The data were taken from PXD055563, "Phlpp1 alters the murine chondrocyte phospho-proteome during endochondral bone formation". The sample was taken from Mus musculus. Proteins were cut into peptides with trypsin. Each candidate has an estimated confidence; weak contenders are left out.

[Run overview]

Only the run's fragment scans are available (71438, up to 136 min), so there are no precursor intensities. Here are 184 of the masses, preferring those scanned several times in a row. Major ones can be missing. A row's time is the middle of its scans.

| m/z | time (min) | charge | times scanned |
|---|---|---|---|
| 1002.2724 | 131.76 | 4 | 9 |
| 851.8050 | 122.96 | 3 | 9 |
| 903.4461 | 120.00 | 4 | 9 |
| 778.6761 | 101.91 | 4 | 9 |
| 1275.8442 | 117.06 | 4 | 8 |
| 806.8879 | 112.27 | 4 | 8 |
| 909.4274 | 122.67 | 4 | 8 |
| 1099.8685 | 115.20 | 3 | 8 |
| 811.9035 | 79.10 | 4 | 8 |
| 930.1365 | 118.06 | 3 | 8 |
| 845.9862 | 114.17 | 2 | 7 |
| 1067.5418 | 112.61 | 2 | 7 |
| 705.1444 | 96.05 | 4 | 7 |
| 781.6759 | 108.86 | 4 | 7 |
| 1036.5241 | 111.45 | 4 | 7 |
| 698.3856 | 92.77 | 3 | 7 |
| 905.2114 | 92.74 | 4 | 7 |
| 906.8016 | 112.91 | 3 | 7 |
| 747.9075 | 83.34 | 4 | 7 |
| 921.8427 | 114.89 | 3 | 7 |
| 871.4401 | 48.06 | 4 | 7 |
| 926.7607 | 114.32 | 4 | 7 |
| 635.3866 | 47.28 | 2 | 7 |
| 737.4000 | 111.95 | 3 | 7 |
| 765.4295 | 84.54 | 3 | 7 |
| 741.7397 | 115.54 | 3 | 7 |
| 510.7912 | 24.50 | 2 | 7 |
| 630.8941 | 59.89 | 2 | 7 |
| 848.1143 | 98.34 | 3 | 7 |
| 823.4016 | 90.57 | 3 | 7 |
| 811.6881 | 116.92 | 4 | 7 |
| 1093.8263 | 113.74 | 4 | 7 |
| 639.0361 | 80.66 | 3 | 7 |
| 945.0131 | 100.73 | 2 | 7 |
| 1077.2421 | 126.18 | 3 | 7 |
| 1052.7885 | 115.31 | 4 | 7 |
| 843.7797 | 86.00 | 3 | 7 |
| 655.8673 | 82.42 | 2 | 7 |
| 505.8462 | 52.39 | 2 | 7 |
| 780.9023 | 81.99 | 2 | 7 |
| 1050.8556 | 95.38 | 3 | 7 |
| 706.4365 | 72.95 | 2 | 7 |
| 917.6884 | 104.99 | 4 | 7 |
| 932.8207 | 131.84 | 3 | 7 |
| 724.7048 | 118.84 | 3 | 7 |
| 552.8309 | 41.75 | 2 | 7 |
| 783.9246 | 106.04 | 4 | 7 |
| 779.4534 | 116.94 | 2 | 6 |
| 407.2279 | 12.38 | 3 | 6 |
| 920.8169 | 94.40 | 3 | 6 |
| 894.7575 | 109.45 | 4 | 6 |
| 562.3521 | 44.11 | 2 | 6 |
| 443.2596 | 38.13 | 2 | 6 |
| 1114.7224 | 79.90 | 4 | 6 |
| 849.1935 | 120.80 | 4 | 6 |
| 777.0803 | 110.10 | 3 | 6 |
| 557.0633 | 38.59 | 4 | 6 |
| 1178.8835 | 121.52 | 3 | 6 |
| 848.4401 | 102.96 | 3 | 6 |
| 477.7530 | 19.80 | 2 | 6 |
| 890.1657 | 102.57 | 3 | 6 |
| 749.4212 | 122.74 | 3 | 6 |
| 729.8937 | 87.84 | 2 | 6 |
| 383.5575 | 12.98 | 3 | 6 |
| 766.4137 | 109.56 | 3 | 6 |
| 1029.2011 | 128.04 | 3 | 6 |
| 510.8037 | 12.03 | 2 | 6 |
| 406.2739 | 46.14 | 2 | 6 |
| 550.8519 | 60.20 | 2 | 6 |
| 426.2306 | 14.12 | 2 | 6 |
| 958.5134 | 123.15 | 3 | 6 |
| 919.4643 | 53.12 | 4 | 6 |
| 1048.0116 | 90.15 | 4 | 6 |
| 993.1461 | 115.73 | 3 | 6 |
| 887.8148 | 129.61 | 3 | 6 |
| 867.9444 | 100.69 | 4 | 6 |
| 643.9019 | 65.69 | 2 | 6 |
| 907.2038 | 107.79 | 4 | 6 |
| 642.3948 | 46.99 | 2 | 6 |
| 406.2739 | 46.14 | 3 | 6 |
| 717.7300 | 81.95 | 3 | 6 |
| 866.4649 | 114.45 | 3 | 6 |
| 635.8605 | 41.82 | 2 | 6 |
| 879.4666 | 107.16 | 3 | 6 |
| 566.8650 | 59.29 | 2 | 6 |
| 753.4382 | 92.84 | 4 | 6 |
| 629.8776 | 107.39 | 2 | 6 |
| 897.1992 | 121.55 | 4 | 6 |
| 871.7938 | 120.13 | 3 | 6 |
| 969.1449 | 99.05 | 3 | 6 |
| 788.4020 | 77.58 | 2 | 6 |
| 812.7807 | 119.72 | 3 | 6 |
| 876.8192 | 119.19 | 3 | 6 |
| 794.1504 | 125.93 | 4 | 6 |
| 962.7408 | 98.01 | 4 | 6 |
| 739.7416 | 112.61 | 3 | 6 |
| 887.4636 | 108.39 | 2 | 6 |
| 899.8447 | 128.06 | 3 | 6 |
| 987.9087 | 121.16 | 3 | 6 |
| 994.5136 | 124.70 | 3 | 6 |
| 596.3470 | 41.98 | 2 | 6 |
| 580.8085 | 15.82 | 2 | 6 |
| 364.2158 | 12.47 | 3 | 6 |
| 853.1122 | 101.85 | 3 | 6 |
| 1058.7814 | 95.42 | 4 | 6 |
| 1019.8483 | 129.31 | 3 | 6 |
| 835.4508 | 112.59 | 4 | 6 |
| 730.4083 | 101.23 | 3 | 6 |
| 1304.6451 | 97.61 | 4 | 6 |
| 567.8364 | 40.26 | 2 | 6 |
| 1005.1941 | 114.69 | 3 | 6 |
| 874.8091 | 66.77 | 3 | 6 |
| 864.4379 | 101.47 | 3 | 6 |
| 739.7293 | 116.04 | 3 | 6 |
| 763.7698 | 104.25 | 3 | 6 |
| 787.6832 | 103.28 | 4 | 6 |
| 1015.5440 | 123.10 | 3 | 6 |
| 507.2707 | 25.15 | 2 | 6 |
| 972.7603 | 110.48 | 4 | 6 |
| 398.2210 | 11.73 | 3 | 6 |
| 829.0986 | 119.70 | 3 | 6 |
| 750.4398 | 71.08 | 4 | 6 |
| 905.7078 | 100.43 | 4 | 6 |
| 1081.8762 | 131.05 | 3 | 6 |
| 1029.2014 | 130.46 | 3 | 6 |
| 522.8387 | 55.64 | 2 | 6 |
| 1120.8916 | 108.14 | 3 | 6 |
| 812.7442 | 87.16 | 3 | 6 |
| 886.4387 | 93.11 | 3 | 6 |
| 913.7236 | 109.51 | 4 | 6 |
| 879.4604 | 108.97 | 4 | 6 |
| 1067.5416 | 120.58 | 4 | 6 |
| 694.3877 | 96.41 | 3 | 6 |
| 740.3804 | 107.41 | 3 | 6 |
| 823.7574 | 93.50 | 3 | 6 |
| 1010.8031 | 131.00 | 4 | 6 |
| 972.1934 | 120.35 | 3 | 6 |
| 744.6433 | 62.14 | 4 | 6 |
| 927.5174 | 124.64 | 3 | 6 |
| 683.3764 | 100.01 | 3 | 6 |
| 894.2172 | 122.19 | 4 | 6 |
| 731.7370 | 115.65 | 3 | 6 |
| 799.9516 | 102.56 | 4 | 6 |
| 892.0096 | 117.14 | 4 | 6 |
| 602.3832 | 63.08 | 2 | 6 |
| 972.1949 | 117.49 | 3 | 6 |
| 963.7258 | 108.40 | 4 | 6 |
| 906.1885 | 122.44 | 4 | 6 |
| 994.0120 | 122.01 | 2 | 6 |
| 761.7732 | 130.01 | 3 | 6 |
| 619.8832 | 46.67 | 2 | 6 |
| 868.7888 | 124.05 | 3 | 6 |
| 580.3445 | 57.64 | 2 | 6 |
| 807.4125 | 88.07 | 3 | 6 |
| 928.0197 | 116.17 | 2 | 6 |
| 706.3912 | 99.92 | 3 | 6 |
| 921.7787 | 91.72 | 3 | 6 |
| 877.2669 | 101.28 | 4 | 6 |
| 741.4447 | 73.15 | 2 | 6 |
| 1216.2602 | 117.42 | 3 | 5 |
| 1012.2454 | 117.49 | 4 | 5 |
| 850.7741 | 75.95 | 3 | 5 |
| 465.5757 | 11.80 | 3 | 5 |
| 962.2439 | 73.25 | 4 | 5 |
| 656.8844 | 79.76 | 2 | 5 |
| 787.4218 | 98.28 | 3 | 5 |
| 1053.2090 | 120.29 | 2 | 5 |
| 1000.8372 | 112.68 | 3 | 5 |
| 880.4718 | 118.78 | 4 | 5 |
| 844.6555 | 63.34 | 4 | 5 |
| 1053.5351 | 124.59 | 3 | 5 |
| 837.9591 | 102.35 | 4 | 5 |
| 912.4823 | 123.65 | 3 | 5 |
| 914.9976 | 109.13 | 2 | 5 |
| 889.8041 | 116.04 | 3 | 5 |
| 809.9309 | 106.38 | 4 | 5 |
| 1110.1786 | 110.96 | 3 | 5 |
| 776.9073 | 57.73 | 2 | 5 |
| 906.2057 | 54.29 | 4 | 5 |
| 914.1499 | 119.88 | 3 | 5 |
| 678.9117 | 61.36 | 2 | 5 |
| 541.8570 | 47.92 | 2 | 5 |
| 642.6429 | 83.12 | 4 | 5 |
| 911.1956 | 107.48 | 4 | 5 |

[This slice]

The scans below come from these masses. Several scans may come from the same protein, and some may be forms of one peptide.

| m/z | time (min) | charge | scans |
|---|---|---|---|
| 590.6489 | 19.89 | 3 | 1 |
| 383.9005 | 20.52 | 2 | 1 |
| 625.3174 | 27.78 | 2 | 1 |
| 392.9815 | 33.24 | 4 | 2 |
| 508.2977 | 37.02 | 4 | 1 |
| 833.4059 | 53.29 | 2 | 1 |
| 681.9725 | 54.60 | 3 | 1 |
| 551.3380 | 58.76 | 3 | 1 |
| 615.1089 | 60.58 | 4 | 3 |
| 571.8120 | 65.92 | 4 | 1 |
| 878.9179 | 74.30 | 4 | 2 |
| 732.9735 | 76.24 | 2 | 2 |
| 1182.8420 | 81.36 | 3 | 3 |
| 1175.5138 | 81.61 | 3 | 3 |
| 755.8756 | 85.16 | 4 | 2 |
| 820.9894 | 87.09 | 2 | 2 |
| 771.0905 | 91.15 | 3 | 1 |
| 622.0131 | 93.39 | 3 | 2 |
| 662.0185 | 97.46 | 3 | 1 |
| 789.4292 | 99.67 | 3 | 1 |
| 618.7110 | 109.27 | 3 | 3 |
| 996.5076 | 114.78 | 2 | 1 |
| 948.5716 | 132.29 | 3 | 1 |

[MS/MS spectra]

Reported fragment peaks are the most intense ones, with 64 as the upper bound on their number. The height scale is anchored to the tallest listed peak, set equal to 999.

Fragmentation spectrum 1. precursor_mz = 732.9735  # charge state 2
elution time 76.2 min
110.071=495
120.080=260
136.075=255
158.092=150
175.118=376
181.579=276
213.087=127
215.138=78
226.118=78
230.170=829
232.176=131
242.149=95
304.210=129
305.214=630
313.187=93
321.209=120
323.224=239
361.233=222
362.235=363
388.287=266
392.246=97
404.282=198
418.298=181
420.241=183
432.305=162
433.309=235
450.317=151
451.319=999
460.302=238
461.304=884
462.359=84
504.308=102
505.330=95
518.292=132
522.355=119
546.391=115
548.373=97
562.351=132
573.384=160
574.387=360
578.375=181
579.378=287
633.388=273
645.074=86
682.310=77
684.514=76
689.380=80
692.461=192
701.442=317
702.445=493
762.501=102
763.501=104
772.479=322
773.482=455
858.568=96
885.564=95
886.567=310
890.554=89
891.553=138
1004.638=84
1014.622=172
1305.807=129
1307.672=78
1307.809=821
Candidate: (+304.21)-GVIQAIQK(+304.21)
Certainty: near certain, 99%
Not ruled out: nothing close
Interpreted peaks:
y1+	451.32
b2+	461.30
whole tag	305.21
b4+	702.45
b5+	773.48
b1+	362.24
b3+	574.39
b6+	886.57
y2+	579.38
a2+	433.31
y3+	692.46
b7+	1014.62
y5+	891.55
y2-NH3+	562.35
a3+	546.39
y4+	763.50
a6+	858.57
internal-IQA	313.19
y6+	1004.64

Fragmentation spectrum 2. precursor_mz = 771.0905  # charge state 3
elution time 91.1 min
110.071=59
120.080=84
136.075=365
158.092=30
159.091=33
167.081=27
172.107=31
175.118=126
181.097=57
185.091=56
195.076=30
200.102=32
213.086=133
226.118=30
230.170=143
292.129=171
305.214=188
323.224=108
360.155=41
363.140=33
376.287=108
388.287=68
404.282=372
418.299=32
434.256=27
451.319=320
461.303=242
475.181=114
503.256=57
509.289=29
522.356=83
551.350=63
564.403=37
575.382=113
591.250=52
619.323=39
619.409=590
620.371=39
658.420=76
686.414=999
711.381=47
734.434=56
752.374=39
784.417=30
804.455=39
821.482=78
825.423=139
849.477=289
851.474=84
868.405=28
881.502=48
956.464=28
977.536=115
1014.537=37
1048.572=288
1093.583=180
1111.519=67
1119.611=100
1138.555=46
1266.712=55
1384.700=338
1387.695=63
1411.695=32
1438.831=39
Candidate: (+304.21)-VGPQYQAAVPDFDPAK(+304.21)
Certainty: near certain, 99%
Not ruled out: nothing close
Interpreted peaks:
b4+	686.41
y3+	619.41
b1+	404.28
imm Y	136.08
y1+	451.32
b5+	849.48
b7+	1048.57
b2+	461.30
whole tag	305.21
y7+	1093.58
internal-QY	292.13
internal-PD	213.09
b6+	977.54
internal-PDFD	475.18
a1+	376.29
b8+	1119.61
imm F	120.08
y2+	522.36
a5+	821.48
a4+	658.42
y4+	734.43
internal-PD-CO	185.09
y5+	881.50
internal-PDF	360.16
internal-QA	200.10
internal-QA-CO	172.11
internal-PQ	226.12

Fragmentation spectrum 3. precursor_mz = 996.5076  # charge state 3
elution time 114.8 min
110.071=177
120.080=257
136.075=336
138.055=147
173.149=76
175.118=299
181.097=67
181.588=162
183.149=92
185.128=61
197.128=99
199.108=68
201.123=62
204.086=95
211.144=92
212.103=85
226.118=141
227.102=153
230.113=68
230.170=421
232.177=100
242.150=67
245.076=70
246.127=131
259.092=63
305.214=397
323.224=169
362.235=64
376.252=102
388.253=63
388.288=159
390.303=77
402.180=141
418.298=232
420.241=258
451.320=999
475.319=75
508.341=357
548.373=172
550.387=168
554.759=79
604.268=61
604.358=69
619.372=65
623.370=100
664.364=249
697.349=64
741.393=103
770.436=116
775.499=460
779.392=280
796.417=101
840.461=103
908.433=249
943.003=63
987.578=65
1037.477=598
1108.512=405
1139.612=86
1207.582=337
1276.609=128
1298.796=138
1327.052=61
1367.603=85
Candidate: (+304.21)-DLMDEEAVC(+57.02)LQMLEETPQVK(+304.21) isolated at M+1
Certainty: near certain, 99%
Not ruled out: nothing close
Interpreted peaks:
y1+	451.32
b6+	1037.48
y4+	775.50
b7+	1108.51
whole tag	305.21
b8+	1207.58
b4+	779.39
b1+	420.24
b3+	664.36
b5+	908.43
y2+	550.39
internal-C(+57.02)LQ	402.18
b9+	1367.60
y6-H2O+	987.58
y4++	388.25

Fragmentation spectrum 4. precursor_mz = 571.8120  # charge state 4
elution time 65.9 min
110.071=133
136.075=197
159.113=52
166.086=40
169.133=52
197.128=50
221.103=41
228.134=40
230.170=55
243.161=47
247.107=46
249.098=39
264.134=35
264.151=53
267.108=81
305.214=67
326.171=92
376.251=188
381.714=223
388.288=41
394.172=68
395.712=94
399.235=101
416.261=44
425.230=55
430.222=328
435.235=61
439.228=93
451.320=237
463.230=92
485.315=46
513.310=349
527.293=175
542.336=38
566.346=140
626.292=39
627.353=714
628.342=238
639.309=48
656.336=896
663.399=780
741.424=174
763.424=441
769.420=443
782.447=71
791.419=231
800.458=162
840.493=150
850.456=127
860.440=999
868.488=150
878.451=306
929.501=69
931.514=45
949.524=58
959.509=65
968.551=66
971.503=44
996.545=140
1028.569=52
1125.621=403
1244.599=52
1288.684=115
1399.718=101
Candidate: RELQELVQYPVEHPDK(+304.21)
Certainty: near certain, 99%
Not ruled out: nothing close
Interpreted peaks:
b5+	656.34
y3+	663.40
b6+	769.42
y7+	1125.62
a5+	628.34
y1+	451.32
imm Y	136.08
b4+	527.29
a6+	741.42
y4+	800.46
a7+	840.49
b7+	868.49
y2+	566.35
b8+	996.55
imm H	110.07
y8+	1288.68
b3+	399.24
y9-NH3+	1399.72
internal-PVE	326.17
internal-PVEH	463.23
internal-EH	267.11
y4-H2O+	782.45
y5+	929.50
whole tag	305.21
a8+	968.55
b4++	264.15
y6+	1028.57
internal-PV-CO	169.13
internal-PV	197.13
b5-NH3+	639.31
internal-VQ	228.13
internal-EH-H2O	249.10

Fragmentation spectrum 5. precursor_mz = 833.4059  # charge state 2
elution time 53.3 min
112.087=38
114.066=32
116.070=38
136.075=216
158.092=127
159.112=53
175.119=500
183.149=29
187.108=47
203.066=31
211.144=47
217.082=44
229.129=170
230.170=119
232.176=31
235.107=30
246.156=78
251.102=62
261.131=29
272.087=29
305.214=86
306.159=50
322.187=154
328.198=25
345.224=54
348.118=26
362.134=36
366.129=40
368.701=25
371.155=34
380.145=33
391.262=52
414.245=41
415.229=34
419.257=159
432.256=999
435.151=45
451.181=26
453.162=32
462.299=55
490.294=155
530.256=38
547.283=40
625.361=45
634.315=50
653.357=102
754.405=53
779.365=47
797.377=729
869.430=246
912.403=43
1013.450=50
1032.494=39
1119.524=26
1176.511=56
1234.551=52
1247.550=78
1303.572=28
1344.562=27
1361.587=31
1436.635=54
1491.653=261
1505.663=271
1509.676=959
Candidate: (+304.21)-NAYTDYSDSVAR
Certainty: near certain, 99%
Not ruled out: nothing close
Interpreted peaks:
y4+	432.26
y7+	797.38
y1+	175.12
b5+	869.43
imm Y	136.08
y2-NH3+	229.13
b1+	419.26
b2+	490.29
y1-NH3+	158.09
b3+	653.36
whole tag	305.21
y11+	1247.55
y2+	246.16
internal-YS	251.10
y10+	1176.51
a2+	462.30
y3+	345.22
b4+	754.41
internal-SV-CO	159.11
a1+	391.26
b8+	1234.55
y9+	1013.45
y6+	634.32
internal-SV	187.11
y7-H2O+	779.37
a3+	625.36
internal-TD	217.08
y8+	912.40
y4-H2O+	414.25
y5+	547.28
internal-DYS	366.13
b6+	1032.49
y5-NH3+	530.26
imm R-NH3	112.09
internal-YTD-H2O	362.13
y4-NH3+	415.23
internal-YTD	380.15
internal-YSDS	453.16
internal-SD	203.07
internal-AY	235.11
b9-H2O+	1303.57
internal-AYTD	451.18
internal-DYS-H2O	348.12
b7+	1119.52
y3-NH3+	328.20

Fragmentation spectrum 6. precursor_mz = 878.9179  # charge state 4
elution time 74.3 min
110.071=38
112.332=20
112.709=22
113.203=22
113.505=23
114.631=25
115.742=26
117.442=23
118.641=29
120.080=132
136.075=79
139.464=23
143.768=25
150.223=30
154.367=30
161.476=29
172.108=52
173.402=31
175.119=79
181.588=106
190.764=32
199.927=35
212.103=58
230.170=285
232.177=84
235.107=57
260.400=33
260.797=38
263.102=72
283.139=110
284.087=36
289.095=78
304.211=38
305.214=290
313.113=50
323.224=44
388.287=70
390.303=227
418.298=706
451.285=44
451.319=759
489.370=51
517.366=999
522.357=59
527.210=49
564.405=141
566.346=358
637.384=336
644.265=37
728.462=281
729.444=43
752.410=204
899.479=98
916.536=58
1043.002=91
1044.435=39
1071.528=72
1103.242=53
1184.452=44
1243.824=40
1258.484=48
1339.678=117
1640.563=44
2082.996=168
Candidate: (+304.21)-LVPNPGQEDNDRDGVGDAC(+57.02)QGDFDADK(+304.21)
Certainty: very likely, 90%
Not ruled out: nothing close
Interpreted peaks:
b2+	517.37
y1+	451.32
b1+	418.30
y2+	566.35
y3+	637.38
whole tag	305.21
b4+	728.46
a1+	390.30
y4+	752.41
b17+	2083.00
imm F	120.08
internal-PGQ	283.14
y5+	899.48
internal-C(+57.02)Q	289.10
internal-DF	263.10
y7+	1071.53
internal-PN	212.10
internal-DF-CO	235.11
a2+	489.37
internal-PGQED	527.21

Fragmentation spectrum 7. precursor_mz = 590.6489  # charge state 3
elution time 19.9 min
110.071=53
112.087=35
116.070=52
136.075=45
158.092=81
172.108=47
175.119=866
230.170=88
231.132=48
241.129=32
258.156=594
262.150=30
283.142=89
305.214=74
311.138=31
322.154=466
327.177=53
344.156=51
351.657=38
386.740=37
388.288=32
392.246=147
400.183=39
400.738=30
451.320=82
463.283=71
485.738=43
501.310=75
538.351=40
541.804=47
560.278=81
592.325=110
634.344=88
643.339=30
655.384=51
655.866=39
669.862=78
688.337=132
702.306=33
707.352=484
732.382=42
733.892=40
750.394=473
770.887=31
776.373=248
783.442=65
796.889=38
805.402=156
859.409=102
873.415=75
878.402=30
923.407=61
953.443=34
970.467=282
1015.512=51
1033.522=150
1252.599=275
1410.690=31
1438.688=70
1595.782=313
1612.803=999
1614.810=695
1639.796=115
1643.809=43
Candidate: (+304.21)-GRPGQPGQQGAAGER
Certainty: near certain, 99%
Not ruled out: nothing close
Interpreted peaks:
y1+	175.12
y10+	970.47
y13+	1252.60
y7+	688.34
internal-PGQ	283.14
b10++	634.34
y6+	560.28
y1-NH3+	158.09
b11++	669.86
b2-NH3+	501.31
y9+	873.42
whole tag	305.21
b5-NH3+	783.44
y3-NH3+	344.16
b4-NH3+	655.38
b8++	541.80
y10++	485.74
b13++	733.89
imm R-NH3	112.09
y10-NH3+	953.44
b5++	400.74

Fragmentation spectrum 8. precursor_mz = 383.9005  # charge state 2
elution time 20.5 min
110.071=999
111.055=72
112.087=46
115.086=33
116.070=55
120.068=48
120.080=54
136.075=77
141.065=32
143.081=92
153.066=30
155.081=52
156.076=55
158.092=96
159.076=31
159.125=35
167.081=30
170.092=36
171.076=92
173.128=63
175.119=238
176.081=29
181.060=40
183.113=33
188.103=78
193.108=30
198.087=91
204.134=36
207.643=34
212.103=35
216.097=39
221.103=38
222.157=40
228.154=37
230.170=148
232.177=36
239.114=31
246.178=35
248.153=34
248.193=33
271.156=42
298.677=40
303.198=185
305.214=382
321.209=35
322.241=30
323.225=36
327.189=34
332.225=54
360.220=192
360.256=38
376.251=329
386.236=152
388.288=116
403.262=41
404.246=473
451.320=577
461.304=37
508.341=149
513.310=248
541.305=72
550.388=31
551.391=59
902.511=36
Candidate: none found

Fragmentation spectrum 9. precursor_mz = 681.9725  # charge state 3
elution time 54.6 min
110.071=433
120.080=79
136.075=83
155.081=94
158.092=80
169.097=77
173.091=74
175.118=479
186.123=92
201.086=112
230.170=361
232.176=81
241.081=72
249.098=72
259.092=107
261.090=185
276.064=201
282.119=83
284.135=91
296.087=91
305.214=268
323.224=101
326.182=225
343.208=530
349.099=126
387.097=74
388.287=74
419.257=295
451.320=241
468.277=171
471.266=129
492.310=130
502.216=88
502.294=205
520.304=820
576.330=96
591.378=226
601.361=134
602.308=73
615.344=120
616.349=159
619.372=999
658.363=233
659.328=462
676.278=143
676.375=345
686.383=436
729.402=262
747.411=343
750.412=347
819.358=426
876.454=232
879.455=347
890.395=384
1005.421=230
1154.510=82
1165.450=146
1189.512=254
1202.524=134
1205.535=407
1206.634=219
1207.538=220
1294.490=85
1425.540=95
Candidate: (+304.21)-NTVMEC(+57.02)DAC(+57.02)GMQPAR
Certainty: near certain, 99%
Not ruled out: nothing close
Interpreted peaks:
b3+	619.37
b2+	520.30
y3+	343.21
y1+	175.12
y6+	659.33
y7+	819.36
y8+	890.40
b5+	879.46
b4+	750.41
b1+	419.26
whole tag	305.21
y9+	1005.42
a3+	591.38
y3-NH3+	326.18
b8-H2O+	1207.54
b2-H2O+	502.29
internal-C(+57.02)D	276.06
internal-ME	261.09
y10+	1165.45
b3-H2O+	601.36
a2+	492.31
y4+	471.27
internal-C(+57.02)GM	349.10
y12+	1425.54
y11+	1294.49
b7+	1154.51
y1-NH3+	158.09
internal-PA	169.10
y5+	602.31

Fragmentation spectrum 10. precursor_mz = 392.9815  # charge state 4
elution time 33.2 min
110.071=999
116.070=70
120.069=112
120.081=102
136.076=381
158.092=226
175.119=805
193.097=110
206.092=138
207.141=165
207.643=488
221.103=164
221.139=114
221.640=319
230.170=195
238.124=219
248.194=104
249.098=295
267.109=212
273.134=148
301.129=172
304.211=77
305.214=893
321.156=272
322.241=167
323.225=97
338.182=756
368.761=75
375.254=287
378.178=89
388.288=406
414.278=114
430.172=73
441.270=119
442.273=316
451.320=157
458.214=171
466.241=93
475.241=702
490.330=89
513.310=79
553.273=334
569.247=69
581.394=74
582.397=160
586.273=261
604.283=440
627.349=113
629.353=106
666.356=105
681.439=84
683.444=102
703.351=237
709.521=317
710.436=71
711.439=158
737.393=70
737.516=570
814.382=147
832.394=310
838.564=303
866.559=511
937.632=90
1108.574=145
Candidate: (+304.21)-K(+304.21)EVEHYR
Certainty: near certain, 99%
Not ruled out: nothing close
Interpreted peaks:
imm H	110.07
whole tag	305.21
y1+	175.12
y2+	338.18
y3+	475.24
b1+	737.52
b2+	866.56
y4+	604.28
imm Y	136.08
a1+	709.52
y6+	832.39
a2+	838.56
internal-EH-H2O	249.10
y2-NH3+	321.16
y4-H2O+	586.27
y5+	703.35
y1-NH3+	158.09
y3++	238.12
internal-EH	267.11
internal-HY	301.13
y3-NH3+	458.21
internal-HY-CO	273.13
y6-H2O+	814.38
a3+	937.63
internal-EHY	430.17
Probable second peptide in the scan: (+304.21)-HALSAGYR/3 at m/z 393.56, with y4+ 466.24, b2+ 513.31, y5+ 553.27, y6+ 666.36, y7+ 737.39

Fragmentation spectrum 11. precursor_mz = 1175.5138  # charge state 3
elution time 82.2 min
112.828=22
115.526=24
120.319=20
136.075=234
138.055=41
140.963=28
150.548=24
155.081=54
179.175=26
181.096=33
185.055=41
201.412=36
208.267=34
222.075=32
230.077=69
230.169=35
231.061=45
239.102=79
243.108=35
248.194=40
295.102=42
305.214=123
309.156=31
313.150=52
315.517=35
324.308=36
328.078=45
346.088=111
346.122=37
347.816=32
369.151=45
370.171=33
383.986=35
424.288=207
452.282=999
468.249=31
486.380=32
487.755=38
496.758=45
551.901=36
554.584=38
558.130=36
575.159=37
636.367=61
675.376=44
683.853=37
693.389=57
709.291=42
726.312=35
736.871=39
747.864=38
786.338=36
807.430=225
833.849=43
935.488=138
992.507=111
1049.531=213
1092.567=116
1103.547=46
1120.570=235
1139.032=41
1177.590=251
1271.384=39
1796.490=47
Candidate: (+304.21)-FPSGNQGGAGPSQGSGGGTGGSVYTEDNDDDLYG
Certainty: very likely, 90%
Not ruled out: nothing close
Interpreted peaks:
b1+	452.28
b10+	1177.59
b9+	1120.57
imm Y	136.08
b5+	807.43
b8+	1049.53
a1+	424.29
b6+	935.49
whole tag	305.21
a9+	1092.57
b7+	992.51
internal-DDD	346.09
y2+	239.10
internal-DN	230.08
b3+	636.37
b4+	693.39
internal-GP	155.08
internal-PSQ	313.15
b9-NH3+	1103.55
internal-DD	231.06
b4-H2O+	675.38
internal-TED	346.12
internal-NQ	243.11
internal-GPSQ	370.17

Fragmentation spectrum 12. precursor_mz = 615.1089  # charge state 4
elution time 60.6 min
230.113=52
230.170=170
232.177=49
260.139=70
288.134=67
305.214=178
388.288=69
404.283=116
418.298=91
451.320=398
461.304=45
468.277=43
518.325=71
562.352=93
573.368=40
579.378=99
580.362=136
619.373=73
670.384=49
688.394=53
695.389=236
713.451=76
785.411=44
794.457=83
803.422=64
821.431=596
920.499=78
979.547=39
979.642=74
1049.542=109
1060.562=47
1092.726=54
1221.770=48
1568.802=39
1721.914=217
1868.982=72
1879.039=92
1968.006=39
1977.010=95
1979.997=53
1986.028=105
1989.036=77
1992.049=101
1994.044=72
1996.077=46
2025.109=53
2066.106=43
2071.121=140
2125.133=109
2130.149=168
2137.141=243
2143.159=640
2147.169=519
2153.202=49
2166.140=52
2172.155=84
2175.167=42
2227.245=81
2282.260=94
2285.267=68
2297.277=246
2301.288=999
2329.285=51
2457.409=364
Candidate: (+304.21)-IK(+304.21)ELEQEREDQK(+304.21)
Certainty: very likely, 90%
Not ruled out: nothing close
Interpreted peaks:
y1+	451.32
prec+	2457.41
whole tag	305.21
y2+	579.38
y2-NH3+	562.35
b10+	1879.04
b1+	418.30
b3+	979.64
b4+	1092.73
b5+	1221.77
y5+	979.55

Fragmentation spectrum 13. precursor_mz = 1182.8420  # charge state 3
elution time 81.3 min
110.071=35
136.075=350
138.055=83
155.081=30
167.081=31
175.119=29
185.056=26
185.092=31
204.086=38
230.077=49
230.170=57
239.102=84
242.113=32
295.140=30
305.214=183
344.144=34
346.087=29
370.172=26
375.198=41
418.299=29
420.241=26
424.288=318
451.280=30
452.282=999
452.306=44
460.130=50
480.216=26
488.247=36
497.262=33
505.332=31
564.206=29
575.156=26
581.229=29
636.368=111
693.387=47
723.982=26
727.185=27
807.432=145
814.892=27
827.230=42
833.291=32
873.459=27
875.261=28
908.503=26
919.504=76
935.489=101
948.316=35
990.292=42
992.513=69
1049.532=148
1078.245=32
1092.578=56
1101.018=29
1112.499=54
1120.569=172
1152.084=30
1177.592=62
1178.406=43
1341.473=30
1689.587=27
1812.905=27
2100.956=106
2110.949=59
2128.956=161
Candidate: (+304.21)-FPSGNQGGAGPSQGSGGGTGGSVYTEDNDDDLYG + a sodium ion in place of a proton (+21.982 Da) (site open)
Certainty: toss-up, 40%
Not ruled out: nothing close
Interpreted peaks:
b1+	452.28
imm Y	136.08
a1+	424.29
whole tag	305.21
b9+	1120.57
b8+	1049.53
b5+	807.43
b3+	636.37
b6+	935.49
y2+	239.10
b7+	992.51
b10+	1177.59
a9+	1092.58
internal-DN	230.08
b4+	693.39
y10+	1178.41
y8+	948.32
internal-DDL	344.14
y7+	833.29
internal-PSG	242.11
internal-PS	185.09
internal-PS-H2O	167.08
y11+	1341.47
internal-GP	155.08
internal-GPSQ	370.17

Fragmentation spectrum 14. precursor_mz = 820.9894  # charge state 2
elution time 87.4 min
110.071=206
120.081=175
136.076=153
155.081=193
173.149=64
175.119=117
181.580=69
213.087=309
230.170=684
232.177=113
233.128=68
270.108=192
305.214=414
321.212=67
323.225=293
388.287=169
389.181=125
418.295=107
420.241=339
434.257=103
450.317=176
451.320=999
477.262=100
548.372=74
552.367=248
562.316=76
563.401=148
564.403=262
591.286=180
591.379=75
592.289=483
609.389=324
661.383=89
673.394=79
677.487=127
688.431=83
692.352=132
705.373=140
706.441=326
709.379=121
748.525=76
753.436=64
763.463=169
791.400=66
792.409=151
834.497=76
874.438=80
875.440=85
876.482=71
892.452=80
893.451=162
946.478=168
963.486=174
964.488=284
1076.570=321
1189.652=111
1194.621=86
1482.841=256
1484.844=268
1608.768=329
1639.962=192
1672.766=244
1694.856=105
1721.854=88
Candidate: (+304.21)-GDDLSTAILK(+304.21)
Certainty: near certain, 98%
Not ruled out: nothing close
Interpreted peaks:
y1+	451.32
b3+	592.29
whole tag	305.21
b7+	964.49
y2+	564.40
b7-H2O+	946.48
b6+	893.45
b5+	792.41
b4+	705.37
y3+	677.49
b2+	477.26
b6-H2O+	875.44
y4+	748.53

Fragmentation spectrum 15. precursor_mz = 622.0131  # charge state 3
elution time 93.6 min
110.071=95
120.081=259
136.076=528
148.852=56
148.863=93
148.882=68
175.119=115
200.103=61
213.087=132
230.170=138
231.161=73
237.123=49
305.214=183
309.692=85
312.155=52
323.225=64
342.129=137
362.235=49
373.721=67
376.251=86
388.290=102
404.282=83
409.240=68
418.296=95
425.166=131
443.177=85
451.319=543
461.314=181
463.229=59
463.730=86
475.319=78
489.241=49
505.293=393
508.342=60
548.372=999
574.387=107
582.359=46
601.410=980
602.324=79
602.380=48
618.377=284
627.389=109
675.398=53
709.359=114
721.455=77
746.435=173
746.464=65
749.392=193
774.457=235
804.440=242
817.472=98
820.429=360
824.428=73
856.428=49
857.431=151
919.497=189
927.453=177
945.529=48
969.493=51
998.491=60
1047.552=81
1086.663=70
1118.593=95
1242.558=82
Candidate: (+304.21)-AELQAQVAFLQGER
Certainty: near certain, 99%
Not ruled out: nothing close
Interpreted peaks:
b2+	505.29
y7+	820.43
b3+	618.38
imm F	120.08
y6+	749.39
y8+	919.50
whole tag	305.21
b4+	746.44
y1+	175.12
b5+	817.47
y10+	1118.59
b1+	376.25
y9+	1047.55
y5+	602.32
y4+	489.24
b6+	945.53

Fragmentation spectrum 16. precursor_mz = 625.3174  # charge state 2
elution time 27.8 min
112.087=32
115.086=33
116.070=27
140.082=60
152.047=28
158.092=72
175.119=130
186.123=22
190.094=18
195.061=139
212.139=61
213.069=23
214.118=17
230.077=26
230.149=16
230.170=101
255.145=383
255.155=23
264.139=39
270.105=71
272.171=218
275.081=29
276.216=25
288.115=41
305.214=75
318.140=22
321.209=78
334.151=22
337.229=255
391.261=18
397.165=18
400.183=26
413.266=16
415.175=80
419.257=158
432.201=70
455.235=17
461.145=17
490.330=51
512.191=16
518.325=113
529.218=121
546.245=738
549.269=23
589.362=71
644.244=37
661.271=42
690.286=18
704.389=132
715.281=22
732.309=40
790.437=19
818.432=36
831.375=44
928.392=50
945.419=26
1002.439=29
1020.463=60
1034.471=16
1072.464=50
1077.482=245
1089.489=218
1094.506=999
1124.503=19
Candidate: (+304.21)-NVADNC(+57.02)PR
Certainty: near certain, 99%
Not ruled out: nothing close
Interpreted peaks:
y4+	546.25
y2-NH3+	255.15
y2+	272.17
b1+	419.26
b4+	704.39
y1+	175.12
y4-NH3+	529.22
b2+	518.33
y3-NH3+	415.18
whole tag	305.21
y1-NH3+	158.09
b3+	589.36
y3+	432.20
a2+	490.33
y7+	831.38
y5+	661.27
y6+	732.31
y5-NH3+	644.24
b5+	818.43
imm R-NH3	112.09
internal-NC(+57.02)	275.08
internal-DN	230.08
internal-VADN	400.18
y6-NH3+	715.28
a5+	790.44
a1+	391.26
internal-ADNC(+57.02)	461.15

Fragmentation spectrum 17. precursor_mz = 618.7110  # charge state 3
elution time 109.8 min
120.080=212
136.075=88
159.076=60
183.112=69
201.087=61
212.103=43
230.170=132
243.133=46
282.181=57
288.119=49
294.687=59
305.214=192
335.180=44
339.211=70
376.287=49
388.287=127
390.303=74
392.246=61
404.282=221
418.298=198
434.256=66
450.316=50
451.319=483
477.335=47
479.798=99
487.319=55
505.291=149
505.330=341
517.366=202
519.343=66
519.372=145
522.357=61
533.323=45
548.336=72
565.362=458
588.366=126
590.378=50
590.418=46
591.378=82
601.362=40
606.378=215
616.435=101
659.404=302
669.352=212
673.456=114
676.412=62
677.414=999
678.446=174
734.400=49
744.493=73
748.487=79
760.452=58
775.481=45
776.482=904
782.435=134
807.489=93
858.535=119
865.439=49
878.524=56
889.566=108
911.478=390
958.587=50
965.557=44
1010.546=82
Candidate: (+304.21)-SLTAVLSAELNK(+304.21)
Certainty: near certain, 99%
Not ruled out: nothing close
Interpreted peaks:
b4+	677.41
b5+	776.48
y1+	451.32
y2+	565.36
b2+	505.33
b4-H2O+	659.40
b3+	606.38
whole tag	305.21
y3+	678.45
b3-H2O+	588.37
b6+	889.57
y4+	807.49
a5+	748.49
y2-NH3+	548.34
b1+	392.25
internal-AE	201.09
internal-SA	159.08
y5+	878.52
b2-H2O+	487.32
b7-H2O+	958.59
internal-SAE	288.12
a2+	477.34
internal-EL	243.13
y6+	965.56

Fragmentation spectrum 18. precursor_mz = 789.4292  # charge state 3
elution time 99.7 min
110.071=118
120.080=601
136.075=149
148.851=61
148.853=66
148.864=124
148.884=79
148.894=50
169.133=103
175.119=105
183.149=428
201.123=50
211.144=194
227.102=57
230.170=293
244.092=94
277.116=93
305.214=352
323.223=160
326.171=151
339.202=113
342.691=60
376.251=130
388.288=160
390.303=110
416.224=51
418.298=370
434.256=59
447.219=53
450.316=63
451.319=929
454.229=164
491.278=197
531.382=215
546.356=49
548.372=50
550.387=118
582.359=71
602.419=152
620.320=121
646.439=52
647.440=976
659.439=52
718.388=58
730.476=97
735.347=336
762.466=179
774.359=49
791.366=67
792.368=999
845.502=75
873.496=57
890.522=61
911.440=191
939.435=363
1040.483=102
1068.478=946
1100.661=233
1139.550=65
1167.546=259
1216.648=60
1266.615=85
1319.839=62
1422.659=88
Candidate: (+304.21)-ADEDGFEVVPIQDPVK(+304.21)
Certainty: near certain, 99%
Not ruled out: nothing close
Interpreted peaks:
b5+	792.37
y3+	647.44
b7+	1068.48
y1+	451.32
imm F	120.08
internal-PI-CO	183.15
b6+	939.44
whole tag	305.21
b4+	735.35
b8+	1167.55
y7+	1100.66
b2+	491.28
internal-PI	211.14
a6+	911.44
y4+	762.47
internal-PIQD	454.23
b1+	376.25
b3+	620.32
y2+	550.39
internal-PIQ	339.20
a7+	1040.48
internal-QD	244.09
internal-FE	277.12
b9+	1266.62
a8+	1139.55
y5+	890.52
y5-NH3+	873.50
b5-H2O+	774.36

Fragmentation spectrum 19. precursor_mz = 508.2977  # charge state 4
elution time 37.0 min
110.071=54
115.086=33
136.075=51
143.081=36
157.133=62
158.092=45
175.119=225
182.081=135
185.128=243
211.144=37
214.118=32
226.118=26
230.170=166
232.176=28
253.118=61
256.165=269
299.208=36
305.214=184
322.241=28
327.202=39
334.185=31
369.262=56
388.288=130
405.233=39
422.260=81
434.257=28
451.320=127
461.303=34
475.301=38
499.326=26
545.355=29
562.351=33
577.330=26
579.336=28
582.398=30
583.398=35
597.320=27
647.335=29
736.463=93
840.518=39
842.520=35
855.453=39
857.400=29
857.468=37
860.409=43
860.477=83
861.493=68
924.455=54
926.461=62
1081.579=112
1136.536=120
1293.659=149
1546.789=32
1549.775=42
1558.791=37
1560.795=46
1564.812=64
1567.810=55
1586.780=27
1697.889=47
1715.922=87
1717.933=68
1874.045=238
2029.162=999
Candidate: (+304.21)-K(+304.21)PDTEDK(+304.21)ER
Certainty: very likely, 90%
Not ruled out: nothing close
Interpreted peaks:
y1+	175.12
whole tag	305.21
y8+	1293.66
y6+	1081.58
y3+	736.46
b1++	369.26
y1-NH3+	158.09
b3++	475.30
y8++	647.34

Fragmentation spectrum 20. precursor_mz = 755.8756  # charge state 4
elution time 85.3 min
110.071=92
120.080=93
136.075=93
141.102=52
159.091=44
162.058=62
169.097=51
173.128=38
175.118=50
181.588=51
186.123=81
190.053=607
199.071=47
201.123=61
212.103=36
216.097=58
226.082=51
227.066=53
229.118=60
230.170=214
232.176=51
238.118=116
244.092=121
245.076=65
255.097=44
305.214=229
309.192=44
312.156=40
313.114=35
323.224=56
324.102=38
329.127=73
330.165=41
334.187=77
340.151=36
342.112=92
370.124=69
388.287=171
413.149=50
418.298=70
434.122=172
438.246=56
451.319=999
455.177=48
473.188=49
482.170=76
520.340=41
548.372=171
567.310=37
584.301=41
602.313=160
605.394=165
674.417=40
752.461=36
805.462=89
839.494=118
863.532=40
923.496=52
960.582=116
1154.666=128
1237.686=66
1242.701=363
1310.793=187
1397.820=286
Candidate: (+42.01)-M(+15.99)EDIDQSSLVSSSADSPPRPPPAFK(+304.21)
Certainty: very likely, 90%
Not ruled out: nothing close
Interpreted peaks:
y1+	451.32
b1+	190.05
y10+	1397.82
whole tag	305.21
y9+	1310.79
b3+	434.12
y6+	960.58
imm F	120.08
b3-CH4SO+	370.12
a1+	162.06
internal-SPPR	438.25
internal-EDID	473.19
b2-CH4SO+	255.10
y5+	863.53

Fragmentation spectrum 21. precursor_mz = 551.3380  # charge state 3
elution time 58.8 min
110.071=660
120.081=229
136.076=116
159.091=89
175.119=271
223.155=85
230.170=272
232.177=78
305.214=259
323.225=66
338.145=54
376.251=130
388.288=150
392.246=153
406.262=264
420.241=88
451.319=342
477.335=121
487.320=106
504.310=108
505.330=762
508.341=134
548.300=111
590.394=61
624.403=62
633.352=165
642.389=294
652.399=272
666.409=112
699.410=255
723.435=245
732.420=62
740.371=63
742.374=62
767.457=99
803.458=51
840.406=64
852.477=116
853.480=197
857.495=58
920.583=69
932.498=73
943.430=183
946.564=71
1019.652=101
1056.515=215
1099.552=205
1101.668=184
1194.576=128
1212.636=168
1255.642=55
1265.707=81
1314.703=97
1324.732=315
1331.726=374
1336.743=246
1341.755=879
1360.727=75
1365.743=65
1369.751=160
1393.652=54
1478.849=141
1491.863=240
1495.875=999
Candidate: (+304.21)-AQEVAELK(+304.21)R
Certainty: very likely, 90%
Not ruled out: nothing close
Interpreted peaks:
y1+	175.12
whole tag	305.21
b3+	633.35
b1+	376.25
b2+	504.31
y6+	1019.65
b6+	932.50
y5+	920.58
b4+	732.42
y2-NH3+	590.39
b5+	803.46

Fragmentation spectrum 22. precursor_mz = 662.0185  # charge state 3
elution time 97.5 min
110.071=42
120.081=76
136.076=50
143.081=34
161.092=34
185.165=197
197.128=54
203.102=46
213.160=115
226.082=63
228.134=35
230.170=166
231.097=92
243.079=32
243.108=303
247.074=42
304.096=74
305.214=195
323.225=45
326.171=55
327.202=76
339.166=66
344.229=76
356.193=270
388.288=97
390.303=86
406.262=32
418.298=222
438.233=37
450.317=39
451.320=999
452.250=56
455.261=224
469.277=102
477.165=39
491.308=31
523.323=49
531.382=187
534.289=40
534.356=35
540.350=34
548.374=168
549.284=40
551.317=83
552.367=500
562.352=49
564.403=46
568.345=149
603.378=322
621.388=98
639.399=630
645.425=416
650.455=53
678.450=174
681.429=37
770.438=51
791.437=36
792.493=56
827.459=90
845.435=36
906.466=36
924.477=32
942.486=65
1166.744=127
Candidate: VINQILTEMDGMSTK(+304.21)
Certainty: near certain, 99%
Not ruled out: nothing close
Interpreted peaks:
y1+	451.32
y3+	639.40
y2+	552.37
internal-NQ	243.11
internal-INQ	356.19
b4+	455.26
a2+	185.17
whole tag	305.21
b5+	568.35
b2+	213.16
internal-INQI	469.28
y3-H2O+	621.39
internal-TE	231.10
y5+	827.46
b5-NH3+	551.32
b3+	327.20
internal-MDG	304.10
y6+	942.49
y4+	770.44
internal-TE-CO	203.10
internal-MD	247.07
internal-TEMD	477.17
b6+	681.43
b4-NH3+	438.23
y2-H2O+	534.36
internal-IN	228.13
a5+	540.35
y6-H2O+	924.48

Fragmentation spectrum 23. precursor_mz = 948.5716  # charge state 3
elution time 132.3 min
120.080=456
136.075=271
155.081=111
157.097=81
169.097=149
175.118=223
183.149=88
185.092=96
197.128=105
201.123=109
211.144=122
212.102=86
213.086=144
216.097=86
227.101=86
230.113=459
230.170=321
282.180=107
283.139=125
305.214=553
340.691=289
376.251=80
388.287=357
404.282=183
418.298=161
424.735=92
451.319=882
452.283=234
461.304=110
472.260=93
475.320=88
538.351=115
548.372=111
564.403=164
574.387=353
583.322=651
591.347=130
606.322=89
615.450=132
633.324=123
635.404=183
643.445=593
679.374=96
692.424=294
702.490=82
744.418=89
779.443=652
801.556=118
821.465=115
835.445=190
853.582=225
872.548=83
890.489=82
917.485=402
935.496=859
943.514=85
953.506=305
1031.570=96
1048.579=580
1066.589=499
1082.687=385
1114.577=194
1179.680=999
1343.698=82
Candidate: (+304.21)-FMPVSSLIVGVDLVPIK(+304.21)PLPN
Certainty: very likely, 90%
Not ruled out: nothing close
Interpreted peaks:
b8+	1179.68
b6-H2O+	935.50
b4+	779.44
b2+	583.32
internal-PIK(+304.21)	643.45
b7-H2O+	1048.58
whole tag	305.21
b7+	1066.59
y2+	230.11
imm F	120.08
y7+	1082.69
b6+	953.51
b1+	452.28
internal-PIK(+304.21)PL	853.58
y2-NH3+	213.09
internal-PI	211.14
internal-SL	201.12
internal-PV	197.13
internal-PI-CO	183.15
y2-H2O+	212.10
y5+	872.55
internal-VG	157.10

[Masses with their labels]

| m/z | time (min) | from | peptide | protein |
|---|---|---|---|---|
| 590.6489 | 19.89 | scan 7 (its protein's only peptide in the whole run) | (+304.21)-GRPGQPGQQGAAGER | Col27a1 (rests on one peptide) |
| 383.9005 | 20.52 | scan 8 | unassigned | - |
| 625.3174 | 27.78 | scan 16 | (+304.21)-NVADNC(+57.02)PR | Comp |
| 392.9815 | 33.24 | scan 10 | (+304.21)-K(+304.21)EVEHYR | Ftsj3 |
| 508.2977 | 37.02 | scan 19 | (+304.21)-K(+304.21)PDTEDK(+304.21)ER | Micu1 |
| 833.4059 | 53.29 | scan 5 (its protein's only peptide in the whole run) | (+304.21)-NAYTDYSDSVAR | Tapt1 (rests on one peptide) |
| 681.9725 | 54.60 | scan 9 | (+304.21)-NTVMEC(+57.02)DAC(+57.02)GMQPAR | Comp |
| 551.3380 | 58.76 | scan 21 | (+304.21)-AQEVAELK(+304.21)R | Ftsj3 |
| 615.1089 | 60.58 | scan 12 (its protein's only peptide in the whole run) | (+304.21)-IK(+304.21)ELEQEREDQK(+304.21) | Smndc1 (rests on one peptide) |
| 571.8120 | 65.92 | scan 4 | RELQELVQYPVEHPDK(+304.21) | Vcp |
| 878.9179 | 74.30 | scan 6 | (+304.21)-LVPNPGQEDNDRDGVGDAC(+57.02)QGDFDADK(+304.21) | Comp |
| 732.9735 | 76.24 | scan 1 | (+304.21)-GVIQAIQK(+304.21) | Rtn4 |
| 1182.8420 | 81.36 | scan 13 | (+304.21)-FPSGNQGGAGPSQGSGGGTGGSVYTEDNDDDLYG + a sodium ion in place of a proton (+21.982 Da) (site open) (only a guess) | Vcp, if the peptide is right |
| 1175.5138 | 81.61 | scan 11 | (+304.21)-FPSGNQGGAGPSQGSGGGTGGSVYTEDNDDDLYG | Vcp |
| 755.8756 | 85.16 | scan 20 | (+42.01)-M(+15.99)EDIDQSSLVSSSADSPPRPPPAFK(+304.21) | Rtn4 |
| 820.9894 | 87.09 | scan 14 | (+304.21)-GDDLSTAILK(+304.21) | Vcp |
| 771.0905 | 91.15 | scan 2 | (+304.21)-VGPQYQAAVPDFDPAK(+304.21) | Rcor1 |
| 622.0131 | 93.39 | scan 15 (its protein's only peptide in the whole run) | (+304.21)-AELQAQVAFLQGER | Strn4 (rests on one peptide) |
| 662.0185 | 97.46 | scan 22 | VINQILTEMDGMSTK(+304.21) | Vcp |
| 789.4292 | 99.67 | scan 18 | (+304.21)-ADEDGFEVVPIQDPVK(+304.21) | Ftsj3 |
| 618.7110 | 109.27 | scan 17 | (+304.21)-SLTAVLSAELNK(+304.21) | Rtn4 |
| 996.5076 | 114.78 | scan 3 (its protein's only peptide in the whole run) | (+304.21)-DLMDEEAVC(+57.02)LQMLEETPQVK(+304.21) isolated at M+1 | Slc5a3 (rests on one peptide) |
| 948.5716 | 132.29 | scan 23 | (+304.21)-FMPVSSLIVGVDLVPIK(+304.21)PLPN | Ftsj3 |

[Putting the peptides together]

- Scans 1, 17 and 20: 3 peptides of Reticulon-4 (Rtn4, Q99P72). These scans cover residues 1-25, 961-972 and 1029-1036 of its 1162 residues.
- Scans 4, 11, 14 and 22: 4 peptides of Transitional endoplasmic reticulum ATPase (Vcp, Q01853). These scans cover residues 9-18, 487-502, 600-614 and 773-806 of its 806 residues. Scan 13 may belong here too.
- Scans 6, 9 and 16: 3 peptides of Cartilage oligomeric matrix protein (Comp, Q9R0G6). These scans cover residues 63-77, 380-387 and 484-510 of its 755 residues.
- Scans 10, 18, 21 and 23: 4 peptides of pre-rRNA 2'-O-ribose RNA methyltransferase FTSJ3 (Ftsj3, Q9DBE9). These scans cover residues 65-85, 375-383, 635-650 and 713-719 of its 838 residues.